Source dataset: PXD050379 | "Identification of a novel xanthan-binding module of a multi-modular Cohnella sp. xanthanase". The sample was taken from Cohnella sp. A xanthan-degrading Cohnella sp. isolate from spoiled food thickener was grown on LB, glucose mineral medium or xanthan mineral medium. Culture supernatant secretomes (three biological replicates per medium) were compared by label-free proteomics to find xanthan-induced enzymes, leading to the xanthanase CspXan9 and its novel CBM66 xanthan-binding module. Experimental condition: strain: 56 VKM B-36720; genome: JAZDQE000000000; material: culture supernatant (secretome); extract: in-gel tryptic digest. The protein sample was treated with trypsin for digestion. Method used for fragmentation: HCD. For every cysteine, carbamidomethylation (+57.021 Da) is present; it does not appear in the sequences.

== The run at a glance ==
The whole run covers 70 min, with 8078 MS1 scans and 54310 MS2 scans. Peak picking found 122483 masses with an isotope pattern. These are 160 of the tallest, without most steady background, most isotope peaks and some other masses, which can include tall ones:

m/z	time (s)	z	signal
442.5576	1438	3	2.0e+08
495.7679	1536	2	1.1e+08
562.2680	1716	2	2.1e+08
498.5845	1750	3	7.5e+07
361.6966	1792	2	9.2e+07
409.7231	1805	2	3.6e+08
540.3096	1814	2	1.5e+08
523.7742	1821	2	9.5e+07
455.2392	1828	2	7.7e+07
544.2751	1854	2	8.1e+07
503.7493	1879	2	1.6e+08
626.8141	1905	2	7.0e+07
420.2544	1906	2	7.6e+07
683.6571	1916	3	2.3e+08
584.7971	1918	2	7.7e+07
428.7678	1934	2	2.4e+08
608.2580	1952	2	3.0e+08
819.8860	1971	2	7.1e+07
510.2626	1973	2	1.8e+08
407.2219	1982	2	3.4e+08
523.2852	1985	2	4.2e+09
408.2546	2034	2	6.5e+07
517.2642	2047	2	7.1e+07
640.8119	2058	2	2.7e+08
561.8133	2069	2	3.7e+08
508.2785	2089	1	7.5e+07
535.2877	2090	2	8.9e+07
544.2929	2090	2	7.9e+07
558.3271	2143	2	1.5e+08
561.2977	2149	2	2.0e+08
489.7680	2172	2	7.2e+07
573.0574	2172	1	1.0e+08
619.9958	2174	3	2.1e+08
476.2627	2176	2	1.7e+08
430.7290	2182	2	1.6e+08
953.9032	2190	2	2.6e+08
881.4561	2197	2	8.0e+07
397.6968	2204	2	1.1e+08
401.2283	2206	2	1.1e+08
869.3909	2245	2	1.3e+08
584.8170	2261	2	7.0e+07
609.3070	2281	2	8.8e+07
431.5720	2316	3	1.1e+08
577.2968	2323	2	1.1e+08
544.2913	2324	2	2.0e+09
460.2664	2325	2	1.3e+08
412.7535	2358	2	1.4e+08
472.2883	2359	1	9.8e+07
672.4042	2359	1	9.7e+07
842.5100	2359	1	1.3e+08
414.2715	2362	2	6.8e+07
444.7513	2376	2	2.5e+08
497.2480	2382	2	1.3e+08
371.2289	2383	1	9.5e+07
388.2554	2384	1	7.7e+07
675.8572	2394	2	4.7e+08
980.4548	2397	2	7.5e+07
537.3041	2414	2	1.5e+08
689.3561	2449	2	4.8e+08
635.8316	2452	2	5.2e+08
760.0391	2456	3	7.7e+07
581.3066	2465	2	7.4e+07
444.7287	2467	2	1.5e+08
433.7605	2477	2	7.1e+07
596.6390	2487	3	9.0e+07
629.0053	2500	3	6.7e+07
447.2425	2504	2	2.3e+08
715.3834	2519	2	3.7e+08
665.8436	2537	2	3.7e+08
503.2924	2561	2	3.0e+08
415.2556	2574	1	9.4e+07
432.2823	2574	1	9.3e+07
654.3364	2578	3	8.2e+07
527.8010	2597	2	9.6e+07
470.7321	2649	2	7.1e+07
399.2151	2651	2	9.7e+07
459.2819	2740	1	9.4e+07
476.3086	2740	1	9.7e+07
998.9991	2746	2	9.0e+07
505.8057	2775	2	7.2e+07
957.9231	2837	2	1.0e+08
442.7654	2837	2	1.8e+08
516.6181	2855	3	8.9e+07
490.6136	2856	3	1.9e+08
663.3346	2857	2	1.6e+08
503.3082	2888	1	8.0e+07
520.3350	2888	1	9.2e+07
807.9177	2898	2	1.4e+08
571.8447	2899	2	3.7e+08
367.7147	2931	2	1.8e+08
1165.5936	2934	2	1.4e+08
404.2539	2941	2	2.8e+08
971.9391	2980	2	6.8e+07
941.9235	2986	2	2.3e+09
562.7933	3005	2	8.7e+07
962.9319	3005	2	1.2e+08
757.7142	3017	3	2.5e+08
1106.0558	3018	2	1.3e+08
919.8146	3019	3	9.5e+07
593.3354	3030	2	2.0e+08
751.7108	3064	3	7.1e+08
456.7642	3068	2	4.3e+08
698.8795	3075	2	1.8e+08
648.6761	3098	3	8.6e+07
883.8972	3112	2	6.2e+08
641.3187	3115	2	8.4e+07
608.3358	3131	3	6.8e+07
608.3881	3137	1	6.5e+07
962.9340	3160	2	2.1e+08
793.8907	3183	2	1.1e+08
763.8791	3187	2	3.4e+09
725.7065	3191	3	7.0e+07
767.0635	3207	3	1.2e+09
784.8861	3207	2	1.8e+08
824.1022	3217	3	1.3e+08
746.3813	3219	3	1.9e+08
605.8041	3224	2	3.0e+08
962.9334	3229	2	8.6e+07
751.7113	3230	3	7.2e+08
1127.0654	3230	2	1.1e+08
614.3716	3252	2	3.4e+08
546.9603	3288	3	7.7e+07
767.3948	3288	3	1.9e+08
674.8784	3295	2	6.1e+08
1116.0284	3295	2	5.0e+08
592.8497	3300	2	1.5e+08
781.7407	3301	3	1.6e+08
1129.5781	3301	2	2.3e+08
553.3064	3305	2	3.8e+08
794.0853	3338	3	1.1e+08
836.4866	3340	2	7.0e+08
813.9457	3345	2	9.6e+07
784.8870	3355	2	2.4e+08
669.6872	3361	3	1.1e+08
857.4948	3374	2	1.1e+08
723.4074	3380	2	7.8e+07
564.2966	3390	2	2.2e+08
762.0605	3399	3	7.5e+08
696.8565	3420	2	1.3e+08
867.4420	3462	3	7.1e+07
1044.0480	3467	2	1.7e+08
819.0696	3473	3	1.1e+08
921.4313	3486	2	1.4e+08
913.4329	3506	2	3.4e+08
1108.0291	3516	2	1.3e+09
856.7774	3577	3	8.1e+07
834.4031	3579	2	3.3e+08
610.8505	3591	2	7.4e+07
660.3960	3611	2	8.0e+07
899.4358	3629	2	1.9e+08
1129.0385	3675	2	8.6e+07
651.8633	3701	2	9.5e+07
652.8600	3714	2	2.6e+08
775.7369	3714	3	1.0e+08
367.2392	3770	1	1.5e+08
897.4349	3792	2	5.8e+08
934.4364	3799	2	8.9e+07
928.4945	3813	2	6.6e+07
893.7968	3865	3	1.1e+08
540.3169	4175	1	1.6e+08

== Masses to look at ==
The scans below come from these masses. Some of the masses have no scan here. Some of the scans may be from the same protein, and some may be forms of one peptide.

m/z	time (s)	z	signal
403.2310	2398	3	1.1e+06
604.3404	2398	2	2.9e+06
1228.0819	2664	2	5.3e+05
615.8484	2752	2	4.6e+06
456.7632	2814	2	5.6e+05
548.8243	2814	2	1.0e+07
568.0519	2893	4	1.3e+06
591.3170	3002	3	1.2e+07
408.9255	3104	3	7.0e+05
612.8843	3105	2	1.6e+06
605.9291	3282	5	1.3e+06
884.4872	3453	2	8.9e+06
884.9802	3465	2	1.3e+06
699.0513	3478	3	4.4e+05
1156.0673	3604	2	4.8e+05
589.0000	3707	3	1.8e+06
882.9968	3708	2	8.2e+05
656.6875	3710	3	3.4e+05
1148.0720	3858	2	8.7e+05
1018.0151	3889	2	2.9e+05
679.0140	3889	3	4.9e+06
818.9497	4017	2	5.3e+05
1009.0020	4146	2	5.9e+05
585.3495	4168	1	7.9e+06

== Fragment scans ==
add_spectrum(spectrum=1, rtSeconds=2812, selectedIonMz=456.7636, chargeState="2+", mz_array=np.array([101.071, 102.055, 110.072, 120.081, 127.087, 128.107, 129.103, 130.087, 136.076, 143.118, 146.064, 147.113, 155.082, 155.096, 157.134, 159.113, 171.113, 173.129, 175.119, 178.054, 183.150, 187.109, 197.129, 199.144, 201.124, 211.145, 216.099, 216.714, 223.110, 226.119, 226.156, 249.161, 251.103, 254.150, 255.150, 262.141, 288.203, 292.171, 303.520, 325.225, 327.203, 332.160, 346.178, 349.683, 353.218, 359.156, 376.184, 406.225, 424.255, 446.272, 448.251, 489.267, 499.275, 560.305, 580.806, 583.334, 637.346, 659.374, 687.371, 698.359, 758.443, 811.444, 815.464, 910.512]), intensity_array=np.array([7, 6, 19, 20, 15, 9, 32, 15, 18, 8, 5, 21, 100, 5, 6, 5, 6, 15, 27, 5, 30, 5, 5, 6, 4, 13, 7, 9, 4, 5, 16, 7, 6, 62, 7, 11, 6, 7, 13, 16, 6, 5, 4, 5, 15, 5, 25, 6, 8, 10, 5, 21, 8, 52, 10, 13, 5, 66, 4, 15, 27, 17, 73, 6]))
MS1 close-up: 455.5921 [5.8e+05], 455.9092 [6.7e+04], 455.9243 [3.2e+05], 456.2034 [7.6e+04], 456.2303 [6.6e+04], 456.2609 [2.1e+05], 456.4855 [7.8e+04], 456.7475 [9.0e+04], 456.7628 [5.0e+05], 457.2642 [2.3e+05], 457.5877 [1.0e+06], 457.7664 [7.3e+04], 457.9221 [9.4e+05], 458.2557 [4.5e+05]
Matches:
- PGVVALNDK (very strong, 99%)
Source protein: Phosphoglycerate kinase (pgk, A0ABT6TPL5, Cohnella hashimotonis)
What each peak is:
ion	m/z
y1	147.113
y2	262.141
y3	376.184
y4	489.267
y5	560.305
y6	659.374
y7	758.443
y8	815.464
b2	155.082
b3	254.150
b4	353.218
b5	424.255
y1-H2O	129.103
y1-NH3	130.087
y3-NH3	359.156
a2	127.087
a3	226.156
a4	325.225
p-NH3²⁺	448.251
int. VA-CO	143.118
int. VA	171.113
int. VV	199.144
int. GVVA	327.203

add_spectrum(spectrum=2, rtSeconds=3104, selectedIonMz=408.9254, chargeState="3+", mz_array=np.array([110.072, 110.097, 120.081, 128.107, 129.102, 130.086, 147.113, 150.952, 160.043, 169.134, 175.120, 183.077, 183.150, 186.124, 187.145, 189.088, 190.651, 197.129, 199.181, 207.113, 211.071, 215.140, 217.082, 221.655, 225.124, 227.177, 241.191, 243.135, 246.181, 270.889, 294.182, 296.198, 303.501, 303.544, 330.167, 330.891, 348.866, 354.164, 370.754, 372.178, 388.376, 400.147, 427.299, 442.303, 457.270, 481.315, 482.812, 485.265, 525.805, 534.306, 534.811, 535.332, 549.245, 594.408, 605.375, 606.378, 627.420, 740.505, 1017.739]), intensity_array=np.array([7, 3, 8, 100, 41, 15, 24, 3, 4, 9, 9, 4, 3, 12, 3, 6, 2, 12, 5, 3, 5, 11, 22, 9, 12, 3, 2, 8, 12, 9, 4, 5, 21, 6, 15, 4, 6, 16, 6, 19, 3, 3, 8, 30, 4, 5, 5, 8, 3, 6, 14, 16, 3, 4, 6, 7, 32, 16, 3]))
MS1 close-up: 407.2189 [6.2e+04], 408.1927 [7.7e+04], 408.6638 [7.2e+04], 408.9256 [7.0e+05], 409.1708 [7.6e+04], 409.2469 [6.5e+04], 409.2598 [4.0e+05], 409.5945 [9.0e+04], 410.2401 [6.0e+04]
Matches:
- [+42.0106]-LSELLGKPVVK (strong, 90%)
Source protein: Phosphoglycerate kinase (pgk, A0ABT6TPL5, Cohnella hashimotonis)
What each peak is:
ion	m/z
y1	147.113
y2	246.181
y4	442.303
y4²⁺	221.655
y6	627.420
y7	740.505
y7²⁺	370.754
y8²⁺	427.299
y10²⁺	535.332
b2	243.135
b3	372.178
b4	485.265
y1-H2O	129.102
y1-NH3	130.086
y9-H2O²⁺	482.812
b2-H2O	225.124
b3-H2O	354.164
a1	128.107
a2	215.140
a4	457.270
int. PV-CO	169.134
int. GK	186.124
int. SE-CO	189.088
int. PV	197.129
int. LL-CO	199.181
int. SE	217.082
int. LL	227.177
int. PVV	296.198
int. SEL	330.167

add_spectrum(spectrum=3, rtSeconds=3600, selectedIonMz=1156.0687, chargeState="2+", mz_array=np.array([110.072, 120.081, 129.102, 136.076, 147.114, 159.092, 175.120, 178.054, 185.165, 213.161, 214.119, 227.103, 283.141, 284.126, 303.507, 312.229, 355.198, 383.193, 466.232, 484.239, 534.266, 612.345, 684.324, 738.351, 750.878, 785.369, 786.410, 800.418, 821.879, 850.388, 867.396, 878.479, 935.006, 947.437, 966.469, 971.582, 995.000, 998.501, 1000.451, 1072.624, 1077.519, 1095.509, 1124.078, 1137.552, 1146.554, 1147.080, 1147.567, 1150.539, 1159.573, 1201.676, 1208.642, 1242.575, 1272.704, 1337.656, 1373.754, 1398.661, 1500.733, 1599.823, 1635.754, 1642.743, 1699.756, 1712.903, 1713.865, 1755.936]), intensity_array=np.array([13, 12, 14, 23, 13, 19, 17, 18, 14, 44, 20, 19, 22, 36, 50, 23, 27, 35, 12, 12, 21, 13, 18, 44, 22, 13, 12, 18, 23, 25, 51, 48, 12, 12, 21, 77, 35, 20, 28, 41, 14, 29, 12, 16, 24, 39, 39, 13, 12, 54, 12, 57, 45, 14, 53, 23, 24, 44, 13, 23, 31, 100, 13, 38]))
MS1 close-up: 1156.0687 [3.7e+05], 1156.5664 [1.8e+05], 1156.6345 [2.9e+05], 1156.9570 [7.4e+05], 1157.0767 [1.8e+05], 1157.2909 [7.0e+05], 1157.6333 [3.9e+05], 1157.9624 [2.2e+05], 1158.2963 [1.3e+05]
Matches:
- LVVWNGPM[+15.9949]GVFEVEGFSNGTR (very strong, 99%)
Source protein: Phosphoglycerate kinase (pgk, A0ABT6TPL5, Cohnella hashimotonis)
What each peak is:
ion	m/z
y1	175.120
y5	534.266
y7	738.351
y8	867.396
y9	966.469
y10	1095.509
y11	1242.575
y13	1398.661
y15	1642.743
y15²⁺	821.879
y16	1699.756
y16²⁺	850.388
y18²⁺	1000.451
b2	213.161
b3	312.229
b5	612.345
b16-CH4SO	1713.865
a2	185.165
p-NH3²⁺	1147.567
imm. F	120.081
imm. W	159.092

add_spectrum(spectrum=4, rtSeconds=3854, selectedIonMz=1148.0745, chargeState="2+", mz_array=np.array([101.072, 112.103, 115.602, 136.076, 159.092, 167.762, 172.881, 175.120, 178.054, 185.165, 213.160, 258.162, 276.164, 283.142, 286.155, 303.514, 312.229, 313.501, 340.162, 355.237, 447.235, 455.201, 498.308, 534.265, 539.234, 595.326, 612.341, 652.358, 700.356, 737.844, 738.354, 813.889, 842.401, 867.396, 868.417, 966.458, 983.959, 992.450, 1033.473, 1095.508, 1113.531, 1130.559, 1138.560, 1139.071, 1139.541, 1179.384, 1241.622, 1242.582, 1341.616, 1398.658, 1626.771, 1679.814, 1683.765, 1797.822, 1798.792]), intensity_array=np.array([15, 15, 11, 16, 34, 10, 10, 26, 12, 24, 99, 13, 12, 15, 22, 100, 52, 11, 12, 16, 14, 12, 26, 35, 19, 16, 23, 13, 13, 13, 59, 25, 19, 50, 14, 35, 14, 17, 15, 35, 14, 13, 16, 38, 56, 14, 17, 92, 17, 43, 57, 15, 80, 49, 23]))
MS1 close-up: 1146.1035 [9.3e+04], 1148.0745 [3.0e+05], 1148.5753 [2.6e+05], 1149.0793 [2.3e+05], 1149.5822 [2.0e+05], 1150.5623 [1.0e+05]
Against scan 3, the neutral mass is about 15.99 Da lighter. Shared peaks include that scan's y1, y5, y7, y8, y9, y10, y11 and y13. Shifted by that mass, divided by the ion's charge: scan 3's y15 to 1626.771, y15²⁺ to 813.889, y16 to 1683.765, y16²⁺ to 842.401, y18²⁺ to 992.450.
Matches:
- LVVWNGPMGVFEVEGFSNGTR (very strong, 99%)
Source protein: Phosphoglycerate kinase (pgk, A0ABT6TPL5, Cohnella hashimotonis)
What each peak is:
ion	m/z
y1	175.120
y2	276.164
y4	447.235
y5	534.265
y7	738.354
y8	867.396
y9	966.458
y10	1095.508
y11	1242.582
y13	1398.658
y15	1626.771
y15²⁺	813.889
y16	1683.765
y16²⁺	842.401
y17	1797.822
y18²⁺	992.450
b2	213.160
b3	312.229
b4	498.308
b5	612.341
y18-NH3²⁺	983.959
y19-NH3²⁺	1033.473
b5-NH3	595.326
b6-NH3	652.358
a2	185.165
p-H2O²⁺	1139.071
p-NH3²⁺	1139.541
int. VW-CO	258.162
int. VW	286.155
int. WNGP	455.201
imm. W	159.092

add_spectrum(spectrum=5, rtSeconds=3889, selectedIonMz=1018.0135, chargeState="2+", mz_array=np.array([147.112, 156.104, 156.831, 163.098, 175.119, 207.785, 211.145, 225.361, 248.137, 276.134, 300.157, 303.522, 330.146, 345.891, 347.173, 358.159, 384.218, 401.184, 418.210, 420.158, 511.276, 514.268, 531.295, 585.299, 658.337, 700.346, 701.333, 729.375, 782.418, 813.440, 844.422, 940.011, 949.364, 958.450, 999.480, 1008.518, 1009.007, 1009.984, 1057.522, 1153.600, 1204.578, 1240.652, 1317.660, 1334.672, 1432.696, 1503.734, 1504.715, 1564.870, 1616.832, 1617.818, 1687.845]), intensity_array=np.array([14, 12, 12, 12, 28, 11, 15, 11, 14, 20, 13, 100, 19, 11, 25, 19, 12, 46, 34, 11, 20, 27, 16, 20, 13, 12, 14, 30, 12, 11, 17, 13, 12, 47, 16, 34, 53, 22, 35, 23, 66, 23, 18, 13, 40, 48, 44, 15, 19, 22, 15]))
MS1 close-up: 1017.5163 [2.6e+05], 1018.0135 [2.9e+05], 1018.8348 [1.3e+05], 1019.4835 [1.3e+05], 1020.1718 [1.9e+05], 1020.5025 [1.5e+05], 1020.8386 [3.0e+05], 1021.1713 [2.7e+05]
Matches:
- QFAALADLFVNDAFGAAHR isolated at M+1 (very strong, 99%)
Source protein: Phosphoglycerate kinase (pgk, A0ABT6TPL5, Cohnella hashimotonis)
What each peak is:
ion	m/z
y1	175.119
y5	511.276
y6	658.337
y7	729.375
y8	844.422
y9	958.450
y10	1057.522
y11	1204.578
y12	1317.660
y13	1432.696
y14	1503.734
y15	1616.832
y16	1687.845
b2	276.134
b3	347.173
b4	418.210
b5	531.295
b3-NH3	330.146
b4-NH3	401.184
b5-NH3	514.268
b6-NH3	585.299
a2	248.137
p-H2O²⁺	1008.518
p-NH3²⁺	1009.007
int. LAD	300.157

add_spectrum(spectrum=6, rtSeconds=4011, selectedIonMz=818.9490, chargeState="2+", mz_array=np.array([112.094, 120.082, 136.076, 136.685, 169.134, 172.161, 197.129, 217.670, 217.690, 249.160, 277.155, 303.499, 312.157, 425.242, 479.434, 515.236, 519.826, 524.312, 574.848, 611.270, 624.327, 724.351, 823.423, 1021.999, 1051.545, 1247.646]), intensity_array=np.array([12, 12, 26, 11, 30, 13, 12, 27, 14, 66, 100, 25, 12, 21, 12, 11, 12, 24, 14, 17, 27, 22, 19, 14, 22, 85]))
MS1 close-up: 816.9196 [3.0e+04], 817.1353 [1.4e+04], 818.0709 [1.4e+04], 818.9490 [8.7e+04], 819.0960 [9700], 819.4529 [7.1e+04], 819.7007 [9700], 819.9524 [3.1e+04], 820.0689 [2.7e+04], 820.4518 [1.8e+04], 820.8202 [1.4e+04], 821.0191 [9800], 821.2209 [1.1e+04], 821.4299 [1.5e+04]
Matches:
- LYLPVDLVISDDFK (strong, 90%)
Source protein: Phosphoglycerate kinase (pgk, A0ABT6TPL5, Cohnella hashimotonis)
What each peak is:
ion	m/z
y5	611.270
y6	724.351
y7	823.423
y9	1051.545
y11	1247.646
y11²⁺	624.327
b2	277.155
a2	249.160
int. PV-CO	169.134
int. PV	197.129
int. PVD	312.157
int. LPVD	425.242
int. PVDLV	524.312
imm. F	120.082
imm. Y	136.076

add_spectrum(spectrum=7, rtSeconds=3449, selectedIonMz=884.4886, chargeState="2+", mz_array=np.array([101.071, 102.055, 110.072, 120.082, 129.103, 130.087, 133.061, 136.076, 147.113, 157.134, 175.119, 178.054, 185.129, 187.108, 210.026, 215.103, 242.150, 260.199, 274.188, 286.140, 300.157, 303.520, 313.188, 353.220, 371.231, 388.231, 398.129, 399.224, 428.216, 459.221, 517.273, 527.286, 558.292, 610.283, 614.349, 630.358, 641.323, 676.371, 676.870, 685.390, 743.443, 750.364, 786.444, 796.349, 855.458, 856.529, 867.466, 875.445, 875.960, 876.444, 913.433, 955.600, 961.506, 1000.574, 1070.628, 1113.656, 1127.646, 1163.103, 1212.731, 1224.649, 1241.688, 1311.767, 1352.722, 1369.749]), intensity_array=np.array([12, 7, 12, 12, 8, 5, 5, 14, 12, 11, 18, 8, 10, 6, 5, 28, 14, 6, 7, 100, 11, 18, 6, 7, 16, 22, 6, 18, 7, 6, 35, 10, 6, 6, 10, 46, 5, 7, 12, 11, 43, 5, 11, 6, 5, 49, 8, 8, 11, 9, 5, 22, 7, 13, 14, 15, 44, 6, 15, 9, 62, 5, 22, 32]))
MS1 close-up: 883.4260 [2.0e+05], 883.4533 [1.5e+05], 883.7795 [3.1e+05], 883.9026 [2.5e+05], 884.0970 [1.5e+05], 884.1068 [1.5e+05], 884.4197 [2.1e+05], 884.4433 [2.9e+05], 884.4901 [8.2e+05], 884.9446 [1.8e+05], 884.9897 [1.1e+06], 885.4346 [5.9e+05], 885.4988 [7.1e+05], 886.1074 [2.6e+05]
Matches:
- VDALQNGDVLLLENVR (very strong, 99%)
Source protein: Phosphoglycerate kinase (pgk, A0ABT6TPL5, Cohnella hashimotonis)
What each peak is:
ion	m/z
y1	175.119
y2	274.188
y3	388.231
y4	517.273
y5	630.358
y6	743.443
y7	856.529
y8	955.600
y9	1070.628
y10	1127.646
y11	1241.688
y12	1369.749
b2	215.103
b3	286.140
b4	399.224
b5	527.286
b6	641.323
y12-NH3	1352.722
y12-H2O²⁺	676.371
y12-NH3²⁺	676.870
b8-NH3	796.349
a2	187.108
a4	371.231
int. AL-CO	157.134
int. AL	185.129
int. LQ	242.150
int. DAL	300.157
int. ALQ	313.188
int. DALQ	428.216
imm. Q	101.071
imm. E	102.055

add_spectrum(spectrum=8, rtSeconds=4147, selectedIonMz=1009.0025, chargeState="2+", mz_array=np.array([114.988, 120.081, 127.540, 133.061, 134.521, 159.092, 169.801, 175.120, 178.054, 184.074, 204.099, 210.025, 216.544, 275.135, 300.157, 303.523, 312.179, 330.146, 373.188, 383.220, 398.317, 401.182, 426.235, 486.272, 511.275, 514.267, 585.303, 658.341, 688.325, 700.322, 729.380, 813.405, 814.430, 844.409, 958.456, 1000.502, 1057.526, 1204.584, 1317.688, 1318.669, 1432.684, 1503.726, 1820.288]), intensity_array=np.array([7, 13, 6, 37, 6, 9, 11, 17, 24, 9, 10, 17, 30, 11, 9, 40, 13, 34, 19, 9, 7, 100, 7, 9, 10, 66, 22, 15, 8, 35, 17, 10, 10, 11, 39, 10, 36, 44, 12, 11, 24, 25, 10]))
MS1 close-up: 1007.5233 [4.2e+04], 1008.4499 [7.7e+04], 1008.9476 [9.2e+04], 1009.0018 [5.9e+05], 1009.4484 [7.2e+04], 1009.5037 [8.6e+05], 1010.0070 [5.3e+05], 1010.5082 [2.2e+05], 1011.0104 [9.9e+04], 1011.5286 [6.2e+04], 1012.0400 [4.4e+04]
Matches:
- [-17.0265]-QFAALADLFVNDAFGAAHR (very strong, 99%)
Source protein: Phosphoglycerate kinase (pgk, A0ABT6TPL5, Cohnella hashimotonis)
What each peak is:
ion	m/z
y1	175.120
y2	312.179
y3	383.220
y5	511.275
y6	658.341
y7	729.380
y8	844.409
y9	958.456
y10	1057.526
y11	1204.584
y12	1317.688
y13	1432.684
y14	1503.726
b3	330.146
b4	401.182
b5	514.267
b6	585.303
b7	700.322
b8	813.405
a4	373.188
a5	486.272
p-NH3²⁺	1000.502
int. LAD	300.157
imm. F	120.081

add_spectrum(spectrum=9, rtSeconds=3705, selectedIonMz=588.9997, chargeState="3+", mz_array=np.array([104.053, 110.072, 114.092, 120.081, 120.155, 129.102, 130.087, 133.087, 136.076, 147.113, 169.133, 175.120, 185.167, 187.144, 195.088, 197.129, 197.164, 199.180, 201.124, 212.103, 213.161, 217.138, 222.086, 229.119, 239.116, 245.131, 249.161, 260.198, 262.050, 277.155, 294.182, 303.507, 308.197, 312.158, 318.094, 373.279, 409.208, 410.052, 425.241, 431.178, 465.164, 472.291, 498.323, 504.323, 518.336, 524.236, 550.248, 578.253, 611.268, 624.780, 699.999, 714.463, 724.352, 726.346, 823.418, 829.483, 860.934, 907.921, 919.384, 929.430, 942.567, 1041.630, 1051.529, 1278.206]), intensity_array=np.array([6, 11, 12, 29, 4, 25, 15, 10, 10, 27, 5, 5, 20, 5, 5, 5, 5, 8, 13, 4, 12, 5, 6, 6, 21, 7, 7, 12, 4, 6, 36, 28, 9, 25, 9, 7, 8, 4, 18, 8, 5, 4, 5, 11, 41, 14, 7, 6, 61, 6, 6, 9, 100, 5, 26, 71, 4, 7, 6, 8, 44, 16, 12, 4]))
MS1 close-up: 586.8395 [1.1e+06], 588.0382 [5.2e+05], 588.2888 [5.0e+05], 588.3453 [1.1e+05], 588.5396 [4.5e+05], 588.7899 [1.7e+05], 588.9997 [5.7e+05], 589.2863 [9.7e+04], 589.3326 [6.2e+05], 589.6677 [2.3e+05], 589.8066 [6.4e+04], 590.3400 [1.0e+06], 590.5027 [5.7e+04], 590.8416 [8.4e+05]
Relative to scan 6, this peptide measures about 128.09 Da heavier. The peaks in common include scan 6's y5, y6, y7 and y9.
Matches:
- KLYLPVDLVISDDFK (very strong, 99%)
Source protein: Phosphoglycerate kinase (pgk, A0ABT6TPL5, Cohnella hashimotonis)
What each peak is:
ion	m/z
y1	147.113
y2	294.182
y3	409.208
y4	524.236
y5	611.268
y6	724.352
y7	823.418
y9	1051.529
b4	518.336
b5²⁺	308.197
b7	829.483
b8	942.567
b9	1041.630
y1-H2O	129.102
y1-NH3	130.087
y2-NH3	277.155
int. PV-CO	169.133
int. LV-CO	185.167
int. PV	197.129
int. IS	201.124
int. LV	213.161
int. DL	229.119
int. PVD	312.158
int. SDD	318.094
int. LPVD	425.241
int. ISDD	431.178
int. SDDF	465.164
imm. F	120.081
imm. Y	136.076

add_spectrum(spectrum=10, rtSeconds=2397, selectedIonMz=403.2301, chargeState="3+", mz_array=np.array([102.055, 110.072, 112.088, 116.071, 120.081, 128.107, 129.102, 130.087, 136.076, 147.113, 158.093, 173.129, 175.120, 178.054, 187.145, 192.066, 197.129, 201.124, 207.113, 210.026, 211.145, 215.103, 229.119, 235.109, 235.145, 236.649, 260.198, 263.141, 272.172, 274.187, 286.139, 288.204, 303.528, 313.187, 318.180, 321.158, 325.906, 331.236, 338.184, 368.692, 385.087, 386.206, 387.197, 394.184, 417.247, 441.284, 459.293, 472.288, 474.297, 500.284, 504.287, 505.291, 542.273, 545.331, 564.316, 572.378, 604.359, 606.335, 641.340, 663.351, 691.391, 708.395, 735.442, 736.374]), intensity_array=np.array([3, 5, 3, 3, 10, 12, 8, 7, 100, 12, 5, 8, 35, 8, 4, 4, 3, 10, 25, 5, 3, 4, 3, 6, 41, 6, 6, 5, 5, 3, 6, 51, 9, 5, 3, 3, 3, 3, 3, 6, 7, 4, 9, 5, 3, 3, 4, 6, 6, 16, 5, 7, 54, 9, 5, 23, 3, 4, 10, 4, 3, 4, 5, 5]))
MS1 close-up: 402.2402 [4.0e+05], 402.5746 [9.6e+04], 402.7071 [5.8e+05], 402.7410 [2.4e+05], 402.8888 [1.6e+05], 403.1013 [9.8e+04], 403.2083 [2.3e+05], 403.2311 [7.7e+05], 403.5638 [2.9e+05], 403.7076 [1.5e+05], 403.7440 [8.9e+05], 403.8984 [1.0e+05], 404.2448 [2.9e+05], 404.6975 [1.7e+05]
Matches:
- TREIYADVIK (very strong, 99%)
Source protein: Phosphoglycerate kinase (pgk, A0ABT6TPL5, Cohnella hashimotonis)
What each peak is:
ion	m/z
y1	147.113
y2	260.198
y4	474.297
y5	545.331
y6	708.395
b3	387.197
b4	500.284
b5	663.351
y1-H2O	129.102
y1-NH3	130.087
a4	472.288
int. ADV	286.139
imm. E	102.055
imm. R-NH3	112.088
imm. Y	136.076

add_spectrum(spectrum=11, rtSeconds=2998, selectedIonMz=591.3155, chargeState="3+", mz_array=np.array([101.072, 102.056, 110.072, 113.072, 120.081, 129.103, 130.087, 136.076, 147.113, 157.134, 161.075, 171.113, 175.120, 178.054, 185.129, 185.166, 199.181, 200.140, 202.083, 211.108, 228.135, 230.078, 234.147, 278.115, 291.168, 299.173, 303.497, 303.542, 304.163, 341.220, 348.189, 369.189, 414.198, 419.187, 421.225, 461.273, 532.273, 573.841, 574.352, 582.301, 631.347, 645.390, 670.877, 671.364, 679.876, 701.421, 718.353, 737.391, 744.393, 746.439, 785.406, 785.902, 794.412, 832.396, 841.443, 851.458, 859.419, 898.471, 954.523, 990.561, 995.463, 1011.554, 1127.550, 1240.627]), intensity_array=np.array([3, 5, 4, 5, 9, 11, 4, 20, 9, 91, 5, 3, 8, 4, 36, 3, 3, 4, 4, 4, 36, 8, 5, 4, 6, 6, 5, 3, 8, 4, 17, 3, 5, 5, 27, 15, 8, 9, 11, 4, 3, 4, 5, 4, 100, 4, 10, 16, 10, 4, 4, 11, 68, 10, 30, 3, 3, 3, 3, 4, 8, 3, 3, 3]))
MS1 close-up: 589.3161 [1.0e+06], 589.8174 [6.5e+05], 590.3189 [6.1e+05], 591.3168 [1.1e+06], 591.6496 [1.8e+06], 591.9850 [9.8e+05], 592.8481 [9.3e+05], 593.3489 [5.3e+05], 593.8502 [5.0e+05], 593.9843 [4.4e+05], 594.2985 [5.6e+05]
Matches: no reliable match

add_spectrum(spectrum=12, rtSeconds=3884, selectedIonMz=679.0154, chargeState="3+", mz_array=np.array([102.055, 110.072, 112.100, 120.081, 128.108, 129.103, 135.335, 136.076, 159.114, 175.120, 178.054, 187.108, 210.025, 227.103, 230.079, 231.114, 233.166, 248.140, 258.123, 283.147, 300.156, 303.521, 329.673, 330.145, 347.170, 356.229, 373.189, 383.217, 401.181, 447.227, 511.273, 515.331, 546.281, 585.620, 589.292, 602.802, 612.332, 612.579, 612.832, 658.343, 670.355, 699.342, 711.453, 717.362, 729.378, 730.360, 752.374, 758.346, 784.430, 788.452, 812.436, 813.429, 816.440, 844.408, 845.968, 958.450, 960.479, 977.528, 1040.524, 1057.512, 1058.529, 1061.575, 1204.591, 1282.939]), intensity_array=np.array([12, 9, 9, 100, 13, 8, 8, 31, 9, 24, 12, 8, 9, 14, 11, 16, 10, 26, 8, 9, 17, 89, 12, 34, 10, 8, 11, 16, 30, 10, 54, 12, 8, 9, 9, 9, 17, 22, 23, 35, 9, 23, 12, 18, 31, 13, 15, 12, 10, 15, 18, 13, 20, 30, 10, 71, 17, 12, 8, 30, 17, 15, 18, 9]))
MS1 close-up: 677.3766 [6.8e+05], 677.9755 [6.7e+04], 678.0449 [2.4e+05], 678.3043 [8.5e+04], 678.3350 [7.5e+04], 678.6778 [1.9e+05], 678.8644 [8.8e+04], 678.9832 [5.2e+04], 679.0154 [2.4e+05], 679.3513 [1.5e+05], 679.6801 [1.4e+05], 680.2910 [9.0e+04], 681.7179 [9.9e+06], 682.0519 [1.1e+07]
Matches:
- QFAALADLFVNDAFGAAHR isolated at M+1 (very strong, 99%)
Source protein: Phosphoglycerate kinase (pgk, A0ABT6TPL5, Cohnella hashimotonis)
What each peak is:
ion	m/z
y1	175.120
y3	383.217
y5	511.273
y6	658.343
y6²⁺	329.673
y7	729.378
y8	844.408
y9	958.450
y10	1057.512
y11	1204.591
y11²⁺	602.802
y14²⁺	752.374
b3	347.170
b7	717.362
b9	977.528
b2-H2O	258.123
b3-NH3	330.145
b4-NH3	401.181
b7-H2O	699.342
b8-H2O	812.436
b8-NH3	813.429
b9-NH3	960.479
a2	248.140
int. ND	230.079
int. LAD	300.156
int. ADLF	447.227
imm. H	110.072
imm. F	120.081

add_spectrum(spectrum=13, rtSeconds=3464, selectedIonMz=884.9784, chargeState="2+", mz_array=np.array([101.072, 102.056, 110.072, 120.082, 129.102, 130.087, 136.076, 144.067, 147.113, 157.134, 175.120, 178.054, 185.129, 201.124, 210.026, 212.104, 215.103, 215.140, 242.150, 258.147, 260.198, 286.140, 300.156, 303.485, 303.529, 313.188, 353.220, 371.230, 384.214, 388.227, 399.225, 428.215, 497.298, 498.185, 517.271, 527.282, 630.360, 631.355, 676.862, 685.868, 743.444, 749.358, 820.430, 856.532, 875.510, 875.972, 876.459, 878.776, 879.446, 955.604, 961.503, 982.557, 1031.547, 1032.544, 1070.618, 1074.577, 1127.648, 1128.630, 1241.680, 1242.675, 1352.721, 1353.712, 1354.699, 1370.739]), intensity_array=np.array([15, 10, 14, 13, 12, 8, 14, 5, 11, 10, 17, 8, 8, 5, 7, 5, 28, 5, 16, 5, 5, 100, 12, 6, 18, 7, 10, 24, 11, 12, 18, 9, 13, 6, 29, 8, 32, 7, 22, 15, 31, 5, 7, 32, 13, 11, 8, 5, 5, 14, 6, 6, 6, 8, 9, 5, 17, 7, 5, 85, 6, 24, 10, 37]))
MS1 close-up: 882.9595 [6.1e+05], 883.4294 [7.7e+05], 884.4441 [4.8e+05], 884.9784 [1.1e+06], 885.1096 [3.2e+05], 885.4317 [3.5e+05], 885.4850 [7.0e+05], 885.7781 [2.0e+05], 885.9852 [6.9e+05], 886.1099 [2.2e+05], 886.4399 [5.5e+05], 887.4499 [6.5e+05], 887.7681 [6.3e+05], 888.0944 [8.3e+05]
Compared with scan 7, this peptide measures about 0.98 Da heavier. Recurring here: scan 7's y3, y4, y5, y6, y7, y8, y9 and y10. Moved by the same mass: that scan's y11 to 1242.675, y12 to 1370.739.
Matches:
- VDALQN[+0.9840]GDVLLLENVR (very strong, 98%)
Source protein: Phosphoglycerate kinase (pgk, A0ABT6TPL5, Cohnella hashimotonis)
What each peak is:
ion	m/z
y1	175.120
y3	388.227
y4	517.271
y5	630.360
y6	743.444
y7	856.532
y8	955.604
y9	1070.618
y10	1127.648
y11	1242.675
y12	1370.739
y12²⁺	685.868
b2	215.103
b3	286.140
b4	399.225
b5	527.282
y12-H2O	1352.721
y12-NH3	1353.712
y12-H2O²⁺	676.862
a3	258.147
a4	371.230
p-H2O²⁺	875.972
p-NH3²⁺	876.459
int. AL-CO	157.134
int. AL	185.129
int. LQ	242.150
int. DAL	300.156
int. ALQ	313.188
int. DALQ	428.215
imm. Q	101.072
imm. E	102.056

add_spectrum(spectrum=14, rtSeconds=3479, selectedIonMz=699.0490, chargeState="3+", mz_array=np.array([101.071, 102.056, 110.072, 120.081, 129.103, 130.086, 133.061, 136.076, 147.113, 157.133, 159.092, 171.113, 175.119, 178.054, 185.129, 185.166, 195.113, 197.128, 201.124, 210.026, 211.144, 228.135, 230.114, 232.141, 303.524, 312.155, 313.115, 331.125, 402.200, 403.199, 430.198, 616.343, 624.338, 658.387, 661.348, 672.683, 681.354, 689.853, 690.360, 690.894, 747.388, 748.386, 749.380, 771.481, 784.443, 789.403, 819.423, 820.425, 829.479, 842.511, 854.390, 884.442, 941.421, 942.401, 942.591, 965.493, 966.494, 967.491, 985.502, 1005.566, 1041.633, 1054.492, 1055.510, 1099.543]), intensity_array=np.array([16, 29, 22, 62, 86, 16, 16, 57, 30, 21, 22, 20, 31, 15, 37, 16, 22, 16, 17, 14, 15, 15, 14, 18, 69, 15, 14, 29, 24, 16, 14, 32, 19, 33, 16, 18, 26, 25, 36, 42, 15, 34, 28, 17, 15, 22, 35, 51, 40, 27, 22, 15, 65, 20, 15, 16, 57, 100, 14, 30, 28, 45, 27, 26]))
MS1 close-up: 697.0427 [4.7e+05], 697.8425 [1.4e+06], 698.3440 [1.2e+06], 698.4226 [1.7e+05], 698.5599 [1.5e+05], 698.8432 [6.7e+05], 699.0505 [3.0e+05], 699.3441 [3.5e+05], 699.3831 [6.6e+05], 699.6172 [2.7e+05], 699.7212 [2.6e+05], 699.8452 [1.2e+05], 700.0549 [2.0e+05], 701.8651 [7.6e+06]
Against scan 9, the neutral mass is about 330.15 Da heavier. The peaks in common include that scan's b7, b9 and y1. Shifted by that mass: scan 9's y2 to 624.338 (y5 here), y4 to 854.390 (y7 here), y5 to 941.421 (y8 here), y6 to 1054.492 (y9 here).
Matches:
- KLYLPVDLVISDDFKSDK (strong, 90%)
Source protein: Phosphoglycerate kinase (pgk, A0ABT6TPL5, Cohnella hashimotonis)
What each peak is:
ion	m/z
y1	147.113
y5	624.338
y7	854.390
y8	941.421
y9	1054.492
y14²⁺	789.403
b7	829.479
b9	1041.633
y1-H2O	129.103
y1-NH3	130.086
b17-NH3²⁺	966.494
int. PVD	312.155
imm. F	120.081
imm. Y	136.076

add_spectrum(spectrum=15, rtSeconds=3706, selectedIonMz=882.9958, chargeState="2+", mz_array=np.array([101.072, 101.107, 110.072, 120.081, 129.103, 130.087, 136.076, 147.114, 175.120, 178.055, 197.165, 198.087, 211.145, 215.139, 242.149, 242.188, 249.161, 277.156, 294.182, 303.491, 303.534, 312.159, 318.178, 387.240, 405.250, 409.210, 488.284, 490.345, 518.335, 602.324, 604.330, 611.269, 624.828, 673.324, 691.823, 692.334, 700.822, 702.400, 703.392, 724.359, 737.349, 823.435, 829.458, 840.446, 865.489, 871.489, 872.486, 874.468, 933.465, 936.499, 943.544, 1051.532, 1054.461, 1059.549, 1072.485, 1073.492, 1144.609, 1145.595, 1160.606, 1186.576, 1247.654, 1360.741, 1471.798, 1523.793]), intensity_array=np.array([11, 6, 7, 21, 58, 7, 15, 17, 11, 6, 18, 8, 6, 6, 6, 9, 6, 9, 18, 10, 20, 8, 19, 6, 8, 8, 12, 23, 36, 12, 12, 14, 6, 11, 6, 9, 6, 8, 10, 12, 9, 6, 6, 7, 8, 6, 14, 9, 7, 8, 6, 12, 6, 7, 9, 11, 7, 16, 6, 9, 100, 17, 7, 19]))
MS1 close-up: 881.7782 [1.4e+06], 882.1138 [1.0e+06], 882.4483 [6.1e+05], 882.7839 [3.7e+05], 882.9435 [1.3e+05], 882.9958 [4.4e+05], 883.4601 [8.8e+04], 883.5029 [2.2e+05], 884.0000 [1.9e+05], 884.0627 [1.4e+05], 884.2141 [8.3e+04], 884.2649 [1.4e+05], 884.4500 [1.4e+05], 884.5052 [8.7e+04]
The same neutral mass as scan 9, in a different charge state and at about the same time. Recurring here: scan 9's b4, y1, y2, y3, y5, y6 and y9.
Matches:
- KLYLPVDLVISDDFK (very strong, 99%)
Source protein: Phosphoglycerate kinase (pgk, A0ABT6TPL5, Cohnella hashimotonis)
What each peak is:
ion	m/z
y1	147.114
y2	294.182
y3	409.210
y5	611.269
y6	724.359
y8	936.499
y9	1051.532
y11	1247.654
y12	1360.741
y13	1523.793
b2	242.188
b3	405.250
b4	518.335
b13	1471.798
y1-H2O	129.103
y1-NH3	130.087
y2-NH3	277.156
b3-H2O	387.240
a1	101.107
int. LP	211.145
int. PVD	312.159
imm. F	120.081
imm. Y	136.076

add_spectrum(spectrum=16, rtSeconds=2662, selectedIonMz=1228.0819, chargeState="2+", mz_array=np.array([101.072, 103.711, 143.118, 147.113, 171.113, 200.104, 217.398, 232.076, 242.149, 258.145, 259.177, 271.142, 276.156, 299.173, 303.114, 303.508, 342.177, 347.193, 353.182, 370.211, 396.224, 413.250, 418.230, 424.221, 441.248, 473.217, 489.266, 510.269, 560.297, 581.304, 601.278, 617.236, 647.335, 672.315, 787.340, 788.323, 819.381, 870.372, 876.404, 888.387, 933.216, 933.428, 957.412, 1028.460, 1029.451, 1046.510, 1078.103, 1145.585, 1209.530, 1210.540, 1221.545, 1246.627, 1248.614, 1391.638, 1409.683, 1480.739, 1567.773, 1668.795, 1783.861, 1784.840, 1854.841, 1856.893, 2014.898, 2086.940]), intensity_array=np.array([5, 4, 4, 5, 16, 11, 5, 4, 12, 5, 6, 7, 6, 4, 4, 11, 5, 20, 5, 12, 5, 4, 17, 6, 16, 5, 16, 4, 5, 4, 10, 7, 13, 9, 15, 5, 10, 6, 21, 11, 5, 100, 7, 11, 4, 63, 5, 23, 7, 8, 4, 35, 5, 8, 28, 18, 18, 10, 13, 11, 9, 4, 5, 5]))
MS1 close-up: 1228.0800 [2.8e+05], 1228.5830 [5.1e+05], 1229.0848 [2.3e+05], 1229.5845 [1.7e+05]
Matches:
- AVAQACADTSAYTVIGGGDSAAAAEK (very strong, 99%)
Source protein: Phosphoglycerate kinase (pgk, A0ABT6TPL5, Cohnella hashimotonis)
What each peak is:
ion	m/z
y1	147.113
y2	276.156
y3	347.193
y4	418.230
y5	489.266
y6	560.297
y7	647.335
y9	819.381
y10	876.404
y11	933.428
y12	1046.510
y13	1145.585
y14	1246.627
y15	1409.683
y16	1480.739
y17	1567.773
y18	1668.795
y19	1783.861
y20	1854.841
y21	2014.898
b2	171.113
b3	242.149
b4	370.211
b5	441.248
b6	601.278
b7	672.315
b8	787.340
b9	888.387
b12	1209.530
y2-H2O	258.145
b4-NH3	353.182
b5-NH3	424.221
b9-H2O	870.372
b10-H2O	957.412
b11-H2O	1028.460
b14-H2O	1391.638
a2	143.118
a5	413.250
int. AQ	200.104
int. AC	232.076
int. AQA	271.142
int. VAQ	299.173
int. ACA	303.114
imm. Q	101.072
b12 isotope	1210.540

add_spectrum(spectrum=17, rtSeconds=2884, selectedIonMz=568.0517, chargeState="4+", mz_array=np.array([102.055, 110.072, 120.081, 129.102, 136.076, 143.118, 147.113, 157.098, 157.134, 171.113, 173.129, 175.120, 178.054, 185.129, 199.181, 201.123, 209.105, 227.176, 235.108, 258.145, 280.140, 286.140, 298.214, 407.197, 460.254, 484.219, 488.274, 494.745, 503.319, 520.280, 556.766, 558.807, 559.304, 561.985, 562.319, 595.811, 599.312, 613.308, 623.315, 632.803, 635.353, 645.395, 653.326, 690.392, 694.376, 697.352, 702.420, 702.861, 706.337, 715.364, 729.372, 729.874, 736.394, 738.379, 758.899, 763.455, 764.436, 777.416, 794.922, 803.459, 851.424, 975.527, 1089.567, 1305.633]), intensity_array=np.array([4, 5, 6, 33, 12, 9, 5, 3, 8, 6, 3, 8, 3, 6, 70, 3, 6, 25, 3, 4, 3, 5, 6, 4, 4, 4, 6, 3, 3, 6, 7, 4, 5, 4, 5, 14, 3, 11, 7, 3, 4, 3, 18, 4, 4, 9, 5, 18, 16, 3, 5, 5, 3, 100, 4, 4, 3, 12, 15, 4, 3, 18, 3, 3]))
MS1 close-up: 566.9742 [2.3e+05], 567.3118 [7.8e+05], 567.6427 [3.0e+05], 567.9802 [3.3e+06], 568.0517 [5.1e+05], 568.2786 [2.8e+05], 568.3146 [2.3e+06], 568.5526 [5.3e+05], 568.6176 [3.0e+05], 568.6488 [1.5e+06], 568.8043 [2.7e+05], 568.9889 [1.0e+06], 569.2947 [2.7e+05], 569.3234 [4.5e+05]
Matches:
- AHASTEGIAHHLPAVSGLLMEK (moderate, 75%)
- AHASTEGIAHHIPAVSGLLMEK (very weak, 15%)
Source protein: Phosphoglycerate kinase (pgk, A0ABT6TPL5, Cohnella hashimotonis)
What each peak is, taking the likeliest candidate:
ion	m/z
y1	147.113
y3	407.197
y4	520.280
y6	690.392
y7	777.416
b2	209.105
b3	280.140
b11²⁺	556.766
b12²⁺	613.308
b14²⁺	697.352
y1-H2O	129.102
y2-H2O	258.145
imm. E	102.055
imm. H	110.072

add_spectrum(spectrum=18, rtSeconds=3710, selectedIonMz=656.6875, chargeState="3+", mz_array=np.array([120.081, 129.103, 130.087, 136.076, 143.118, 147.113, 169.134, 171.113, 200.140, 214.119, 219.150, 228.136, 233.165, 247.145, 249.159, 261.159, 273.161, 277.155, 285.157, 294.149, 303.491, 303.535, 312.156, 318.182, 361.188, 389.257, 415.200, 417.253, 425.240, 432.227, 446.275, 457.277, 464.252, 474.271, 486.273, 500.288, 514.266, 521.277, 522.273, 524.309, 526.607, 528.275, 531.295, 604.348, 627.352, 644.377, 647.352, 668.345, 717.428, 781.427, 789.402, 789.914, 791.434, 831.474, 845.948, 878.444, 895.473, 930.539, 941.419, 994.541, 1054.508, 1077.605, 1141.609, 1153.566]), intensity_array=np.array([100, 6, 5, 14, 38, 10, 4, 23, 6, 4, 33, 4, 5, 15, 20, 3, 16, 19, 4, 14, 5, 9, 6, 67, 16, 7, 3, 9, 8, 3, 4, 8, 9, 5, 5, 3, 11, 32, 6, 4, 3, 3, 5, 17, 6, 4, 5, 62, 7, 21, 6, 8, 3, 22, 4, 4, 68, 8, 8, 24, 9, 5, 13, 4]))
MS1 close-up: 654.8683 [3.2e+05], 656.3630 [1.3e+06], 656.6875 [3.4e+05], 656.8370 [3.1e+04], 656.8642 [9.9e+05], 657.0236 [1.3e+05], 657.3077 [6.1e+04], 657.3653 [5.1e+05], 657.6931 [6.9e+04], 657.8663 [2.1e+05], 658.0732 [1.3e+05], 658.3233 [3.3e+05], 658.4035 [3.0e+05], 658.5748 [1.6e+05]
Matches:
- LYLPVDLVISDDFKSDK isolated at M+1 (strong, 85%)
Source protein: Phosphoglycerate kinase (pgk, A0ABT6TPL5, Cohnella hashimotonis)
What each peak is:
ion	m/z
y1	147.113
y8	941.419
y9	1054.508
y10	1153.566
y14²⁺	789.402
y14³⁺	526.607
y15²⁺	845.948
b2	277.155
y1-H2O	129.103
y1-NH3	130.087
a2	249.159
int. PVD	312.156
int. LPVD	425.240
int. PVDLV	524.309
imm. F	120.081
imm. Y	136.076

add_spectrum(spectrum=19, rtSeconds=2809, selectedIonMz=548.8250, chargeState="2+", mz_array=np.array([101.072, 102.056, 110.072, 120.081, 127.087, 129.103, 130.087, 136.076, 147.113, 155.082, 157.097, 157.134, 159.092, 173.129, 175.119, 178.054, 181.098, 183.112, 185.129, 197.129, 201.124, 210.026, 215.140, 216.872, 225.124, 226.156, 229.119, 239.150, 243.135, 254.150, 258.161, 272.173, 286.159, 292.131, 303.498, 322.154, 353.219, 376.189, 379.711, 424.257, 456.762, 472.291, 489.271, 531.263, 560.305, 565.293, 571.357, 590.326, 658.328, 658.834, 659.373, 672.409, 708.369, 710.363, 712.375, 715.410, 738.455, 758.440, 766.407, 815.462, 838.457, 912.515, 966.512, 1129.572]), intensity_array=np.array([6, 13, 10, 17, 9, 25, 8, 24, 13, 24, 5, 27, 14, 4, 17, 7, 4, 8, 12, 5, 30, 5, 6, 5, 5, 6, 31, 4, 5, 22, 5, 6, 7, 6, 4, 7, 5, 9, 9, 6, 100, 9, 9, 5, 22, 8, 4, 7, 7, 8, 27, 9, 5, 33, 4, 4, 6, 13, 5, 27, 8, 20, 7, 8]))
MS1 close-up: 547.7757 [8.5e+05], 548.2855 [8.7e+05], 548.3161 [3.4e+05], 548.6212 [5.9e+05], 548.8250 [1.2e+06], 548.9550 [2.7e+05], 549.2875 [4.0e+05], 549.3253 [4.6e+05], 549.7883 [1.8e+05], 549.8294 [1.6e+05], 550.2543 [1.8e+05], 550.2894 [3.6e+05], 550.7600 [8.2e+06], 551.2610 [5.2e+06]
Relative to scan 1, the neutral mass is about 184.12 Da heavier. The two peak together, so the shorter may have broken off the longer in the ion source. Recurring here: scan 1's y1, y3, y4, y5, y6, y7 and y8.
Matches:
- ALPGVVALNDK (very strong, 99%)
Source protein: Phosphoglycerate kinase (pgk, A0ABT6TPL5, Cohnella hashimotonis)
What each peak is:
ion	m/z
y1	147.113
y3	376.189
y4	489.271
y5	560.305
y6	659.373
y7	758.440
y8	815.462
y9	912.515
y9²⁺	456.762
b2	185.129
y1-H2O	129.103
y1-NH3	130.087
a2	157.134
int. PGV	254.150
int. PGVV	353.219
int. PGVVA	424.257

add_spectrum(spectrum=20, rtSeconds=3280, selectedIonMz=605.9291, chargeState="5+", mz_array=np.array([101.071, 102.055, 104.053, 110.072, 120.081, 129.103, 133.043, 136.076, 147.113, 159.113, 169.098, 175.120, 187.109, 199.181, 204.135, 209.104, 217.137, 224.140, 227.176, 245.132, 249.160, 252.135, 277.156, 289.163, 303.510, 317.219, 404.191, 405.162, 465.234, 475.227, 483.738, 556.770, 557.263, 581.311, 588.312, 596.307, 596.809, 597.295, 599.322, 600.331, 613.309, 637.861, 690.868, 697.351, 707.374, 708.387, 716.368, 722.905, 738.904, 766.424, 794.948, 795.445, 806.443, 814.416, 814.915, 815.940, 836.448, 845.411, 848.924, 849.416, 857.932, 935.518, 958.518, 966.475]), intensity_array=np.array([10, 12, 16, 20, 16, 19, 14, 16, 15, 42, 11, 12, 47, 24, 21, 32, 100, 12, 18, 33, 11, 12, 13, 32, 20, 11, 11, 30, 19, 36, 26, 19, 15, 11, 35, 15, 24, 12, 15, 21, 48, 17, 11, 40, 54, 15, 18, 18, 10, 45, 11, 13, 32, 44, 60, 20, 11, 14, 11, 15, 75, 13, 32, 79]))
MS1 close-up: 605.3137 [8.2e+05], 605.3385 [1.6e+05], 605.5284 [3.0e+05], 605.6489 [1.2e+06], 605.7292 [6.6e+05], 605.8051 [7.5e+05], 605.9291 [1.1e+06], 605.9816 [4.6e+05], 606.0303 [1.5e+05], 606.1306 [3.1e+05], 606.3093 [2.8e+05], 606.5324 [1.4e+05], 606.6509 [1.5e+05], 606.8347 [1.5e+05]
Matches:
- AHASTEGIAHHLPAVSGLLMEKELDVLGK isolated at M+2 (weak, 60%)
- AHASTEGIAHHIPAVSGLLMEKELDVLGK isolated at M+2 (very weak, 30%)
Source protein: Phosphoglycerate kinase (pgk, A0ABT6TPL5, Cohnella hashimotonis)
What each peak is, taking the likeliest candidate:
ion	m/z
y1	147.113
y2	204.135
y3	317.219
y3²⁺	159.113
y10²⁺	581.311
y11²⁺	637.861
y13²⁺	722.905
y14²⁺	766.424
y17³⁺	600.331
b2	209.104
b11²⁺	556.770
b12²⁺	613.309
b14²⁺	697.351
b14³⁺	465.234
y1-H2O	129.103
y2-NH3	187.109
imm. E	102.055
imm. M	104.053
imm. H	110.072

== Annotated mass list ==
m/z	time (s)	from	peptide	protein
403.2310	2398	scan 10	TREIYADVIK	pgk
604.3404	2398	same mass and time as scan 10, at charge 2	TREIYADVIK	pgk
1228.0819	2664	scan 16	AVAQACADTSAYTVIGGGDSAAAAEK	pgk
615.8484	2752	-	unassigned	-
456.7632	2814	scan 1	PGVVALNDK	pgk
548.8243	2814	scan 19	ALPGVVALNDK	pgk
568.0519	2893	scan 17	AHASTEGIAHHLPAVSGLLMEK (I or L uncertain)	pgk
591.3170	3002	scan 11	unassigned	-
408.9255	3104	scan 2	[+42.0106]-LSELLGKPVVK	pgk
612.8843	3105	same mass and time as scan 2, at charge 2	[+42.0106]-LSELLGKPVVK	pgk
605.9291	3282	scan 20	AHASTEGIAHHLPAVSGLLMEKELDVLGK isolated at M+2 (I or L uncertain)	pgk
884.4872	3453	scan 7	VDALQNGDVLLLENVR	pgk
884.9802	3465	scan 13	VDALQN[+0.9840]GDVLLLENVR	pgk
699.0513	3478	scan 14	KLYLPVDLVISDDFKSDK	pgk
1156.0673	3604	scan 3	LVVWNGPM[+15.9949]GVFEVEGFSNGTR	pgk
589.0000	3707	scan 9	KLYLPVDLVISDDFK	pgk
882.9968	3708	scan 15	KLYLPVDLVISDDFK	pgk
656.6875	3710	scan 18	LYLPVDLVISDDFKSDK isolated at M+1	pgk
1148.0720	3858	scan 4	LVVWNGPMGVFEVEGFSNGTR	pgk
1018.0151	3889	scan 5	QFAALADLFVNDAFGAAHR isolated at M+1	pgk
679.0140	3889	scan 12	QFAALADLFVNDAFGAAHR isolated at M+1	pgk
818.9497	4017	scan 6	LYLPVDLVISDDFK	pgk
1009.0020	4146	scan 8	[-17.0265]-QFAALADLFVNDAFGAAHR	pgk
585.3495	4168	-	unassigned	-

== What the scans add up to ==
- Scans 1, 2, 3, 4, 5, 6, 7, 8, 9, 10, 12, 13, 14, 15, 16, 17, 18, 19 and 20: 14 peptides of Phosphoglycerate kinase (pgk, A0ABT6TPL5, Cohnella hashimotonis). These scans cover residues 80-90, 103-118, 133-180, 259-276, 299-308, 312-358 and 383-393 of its 393 residues.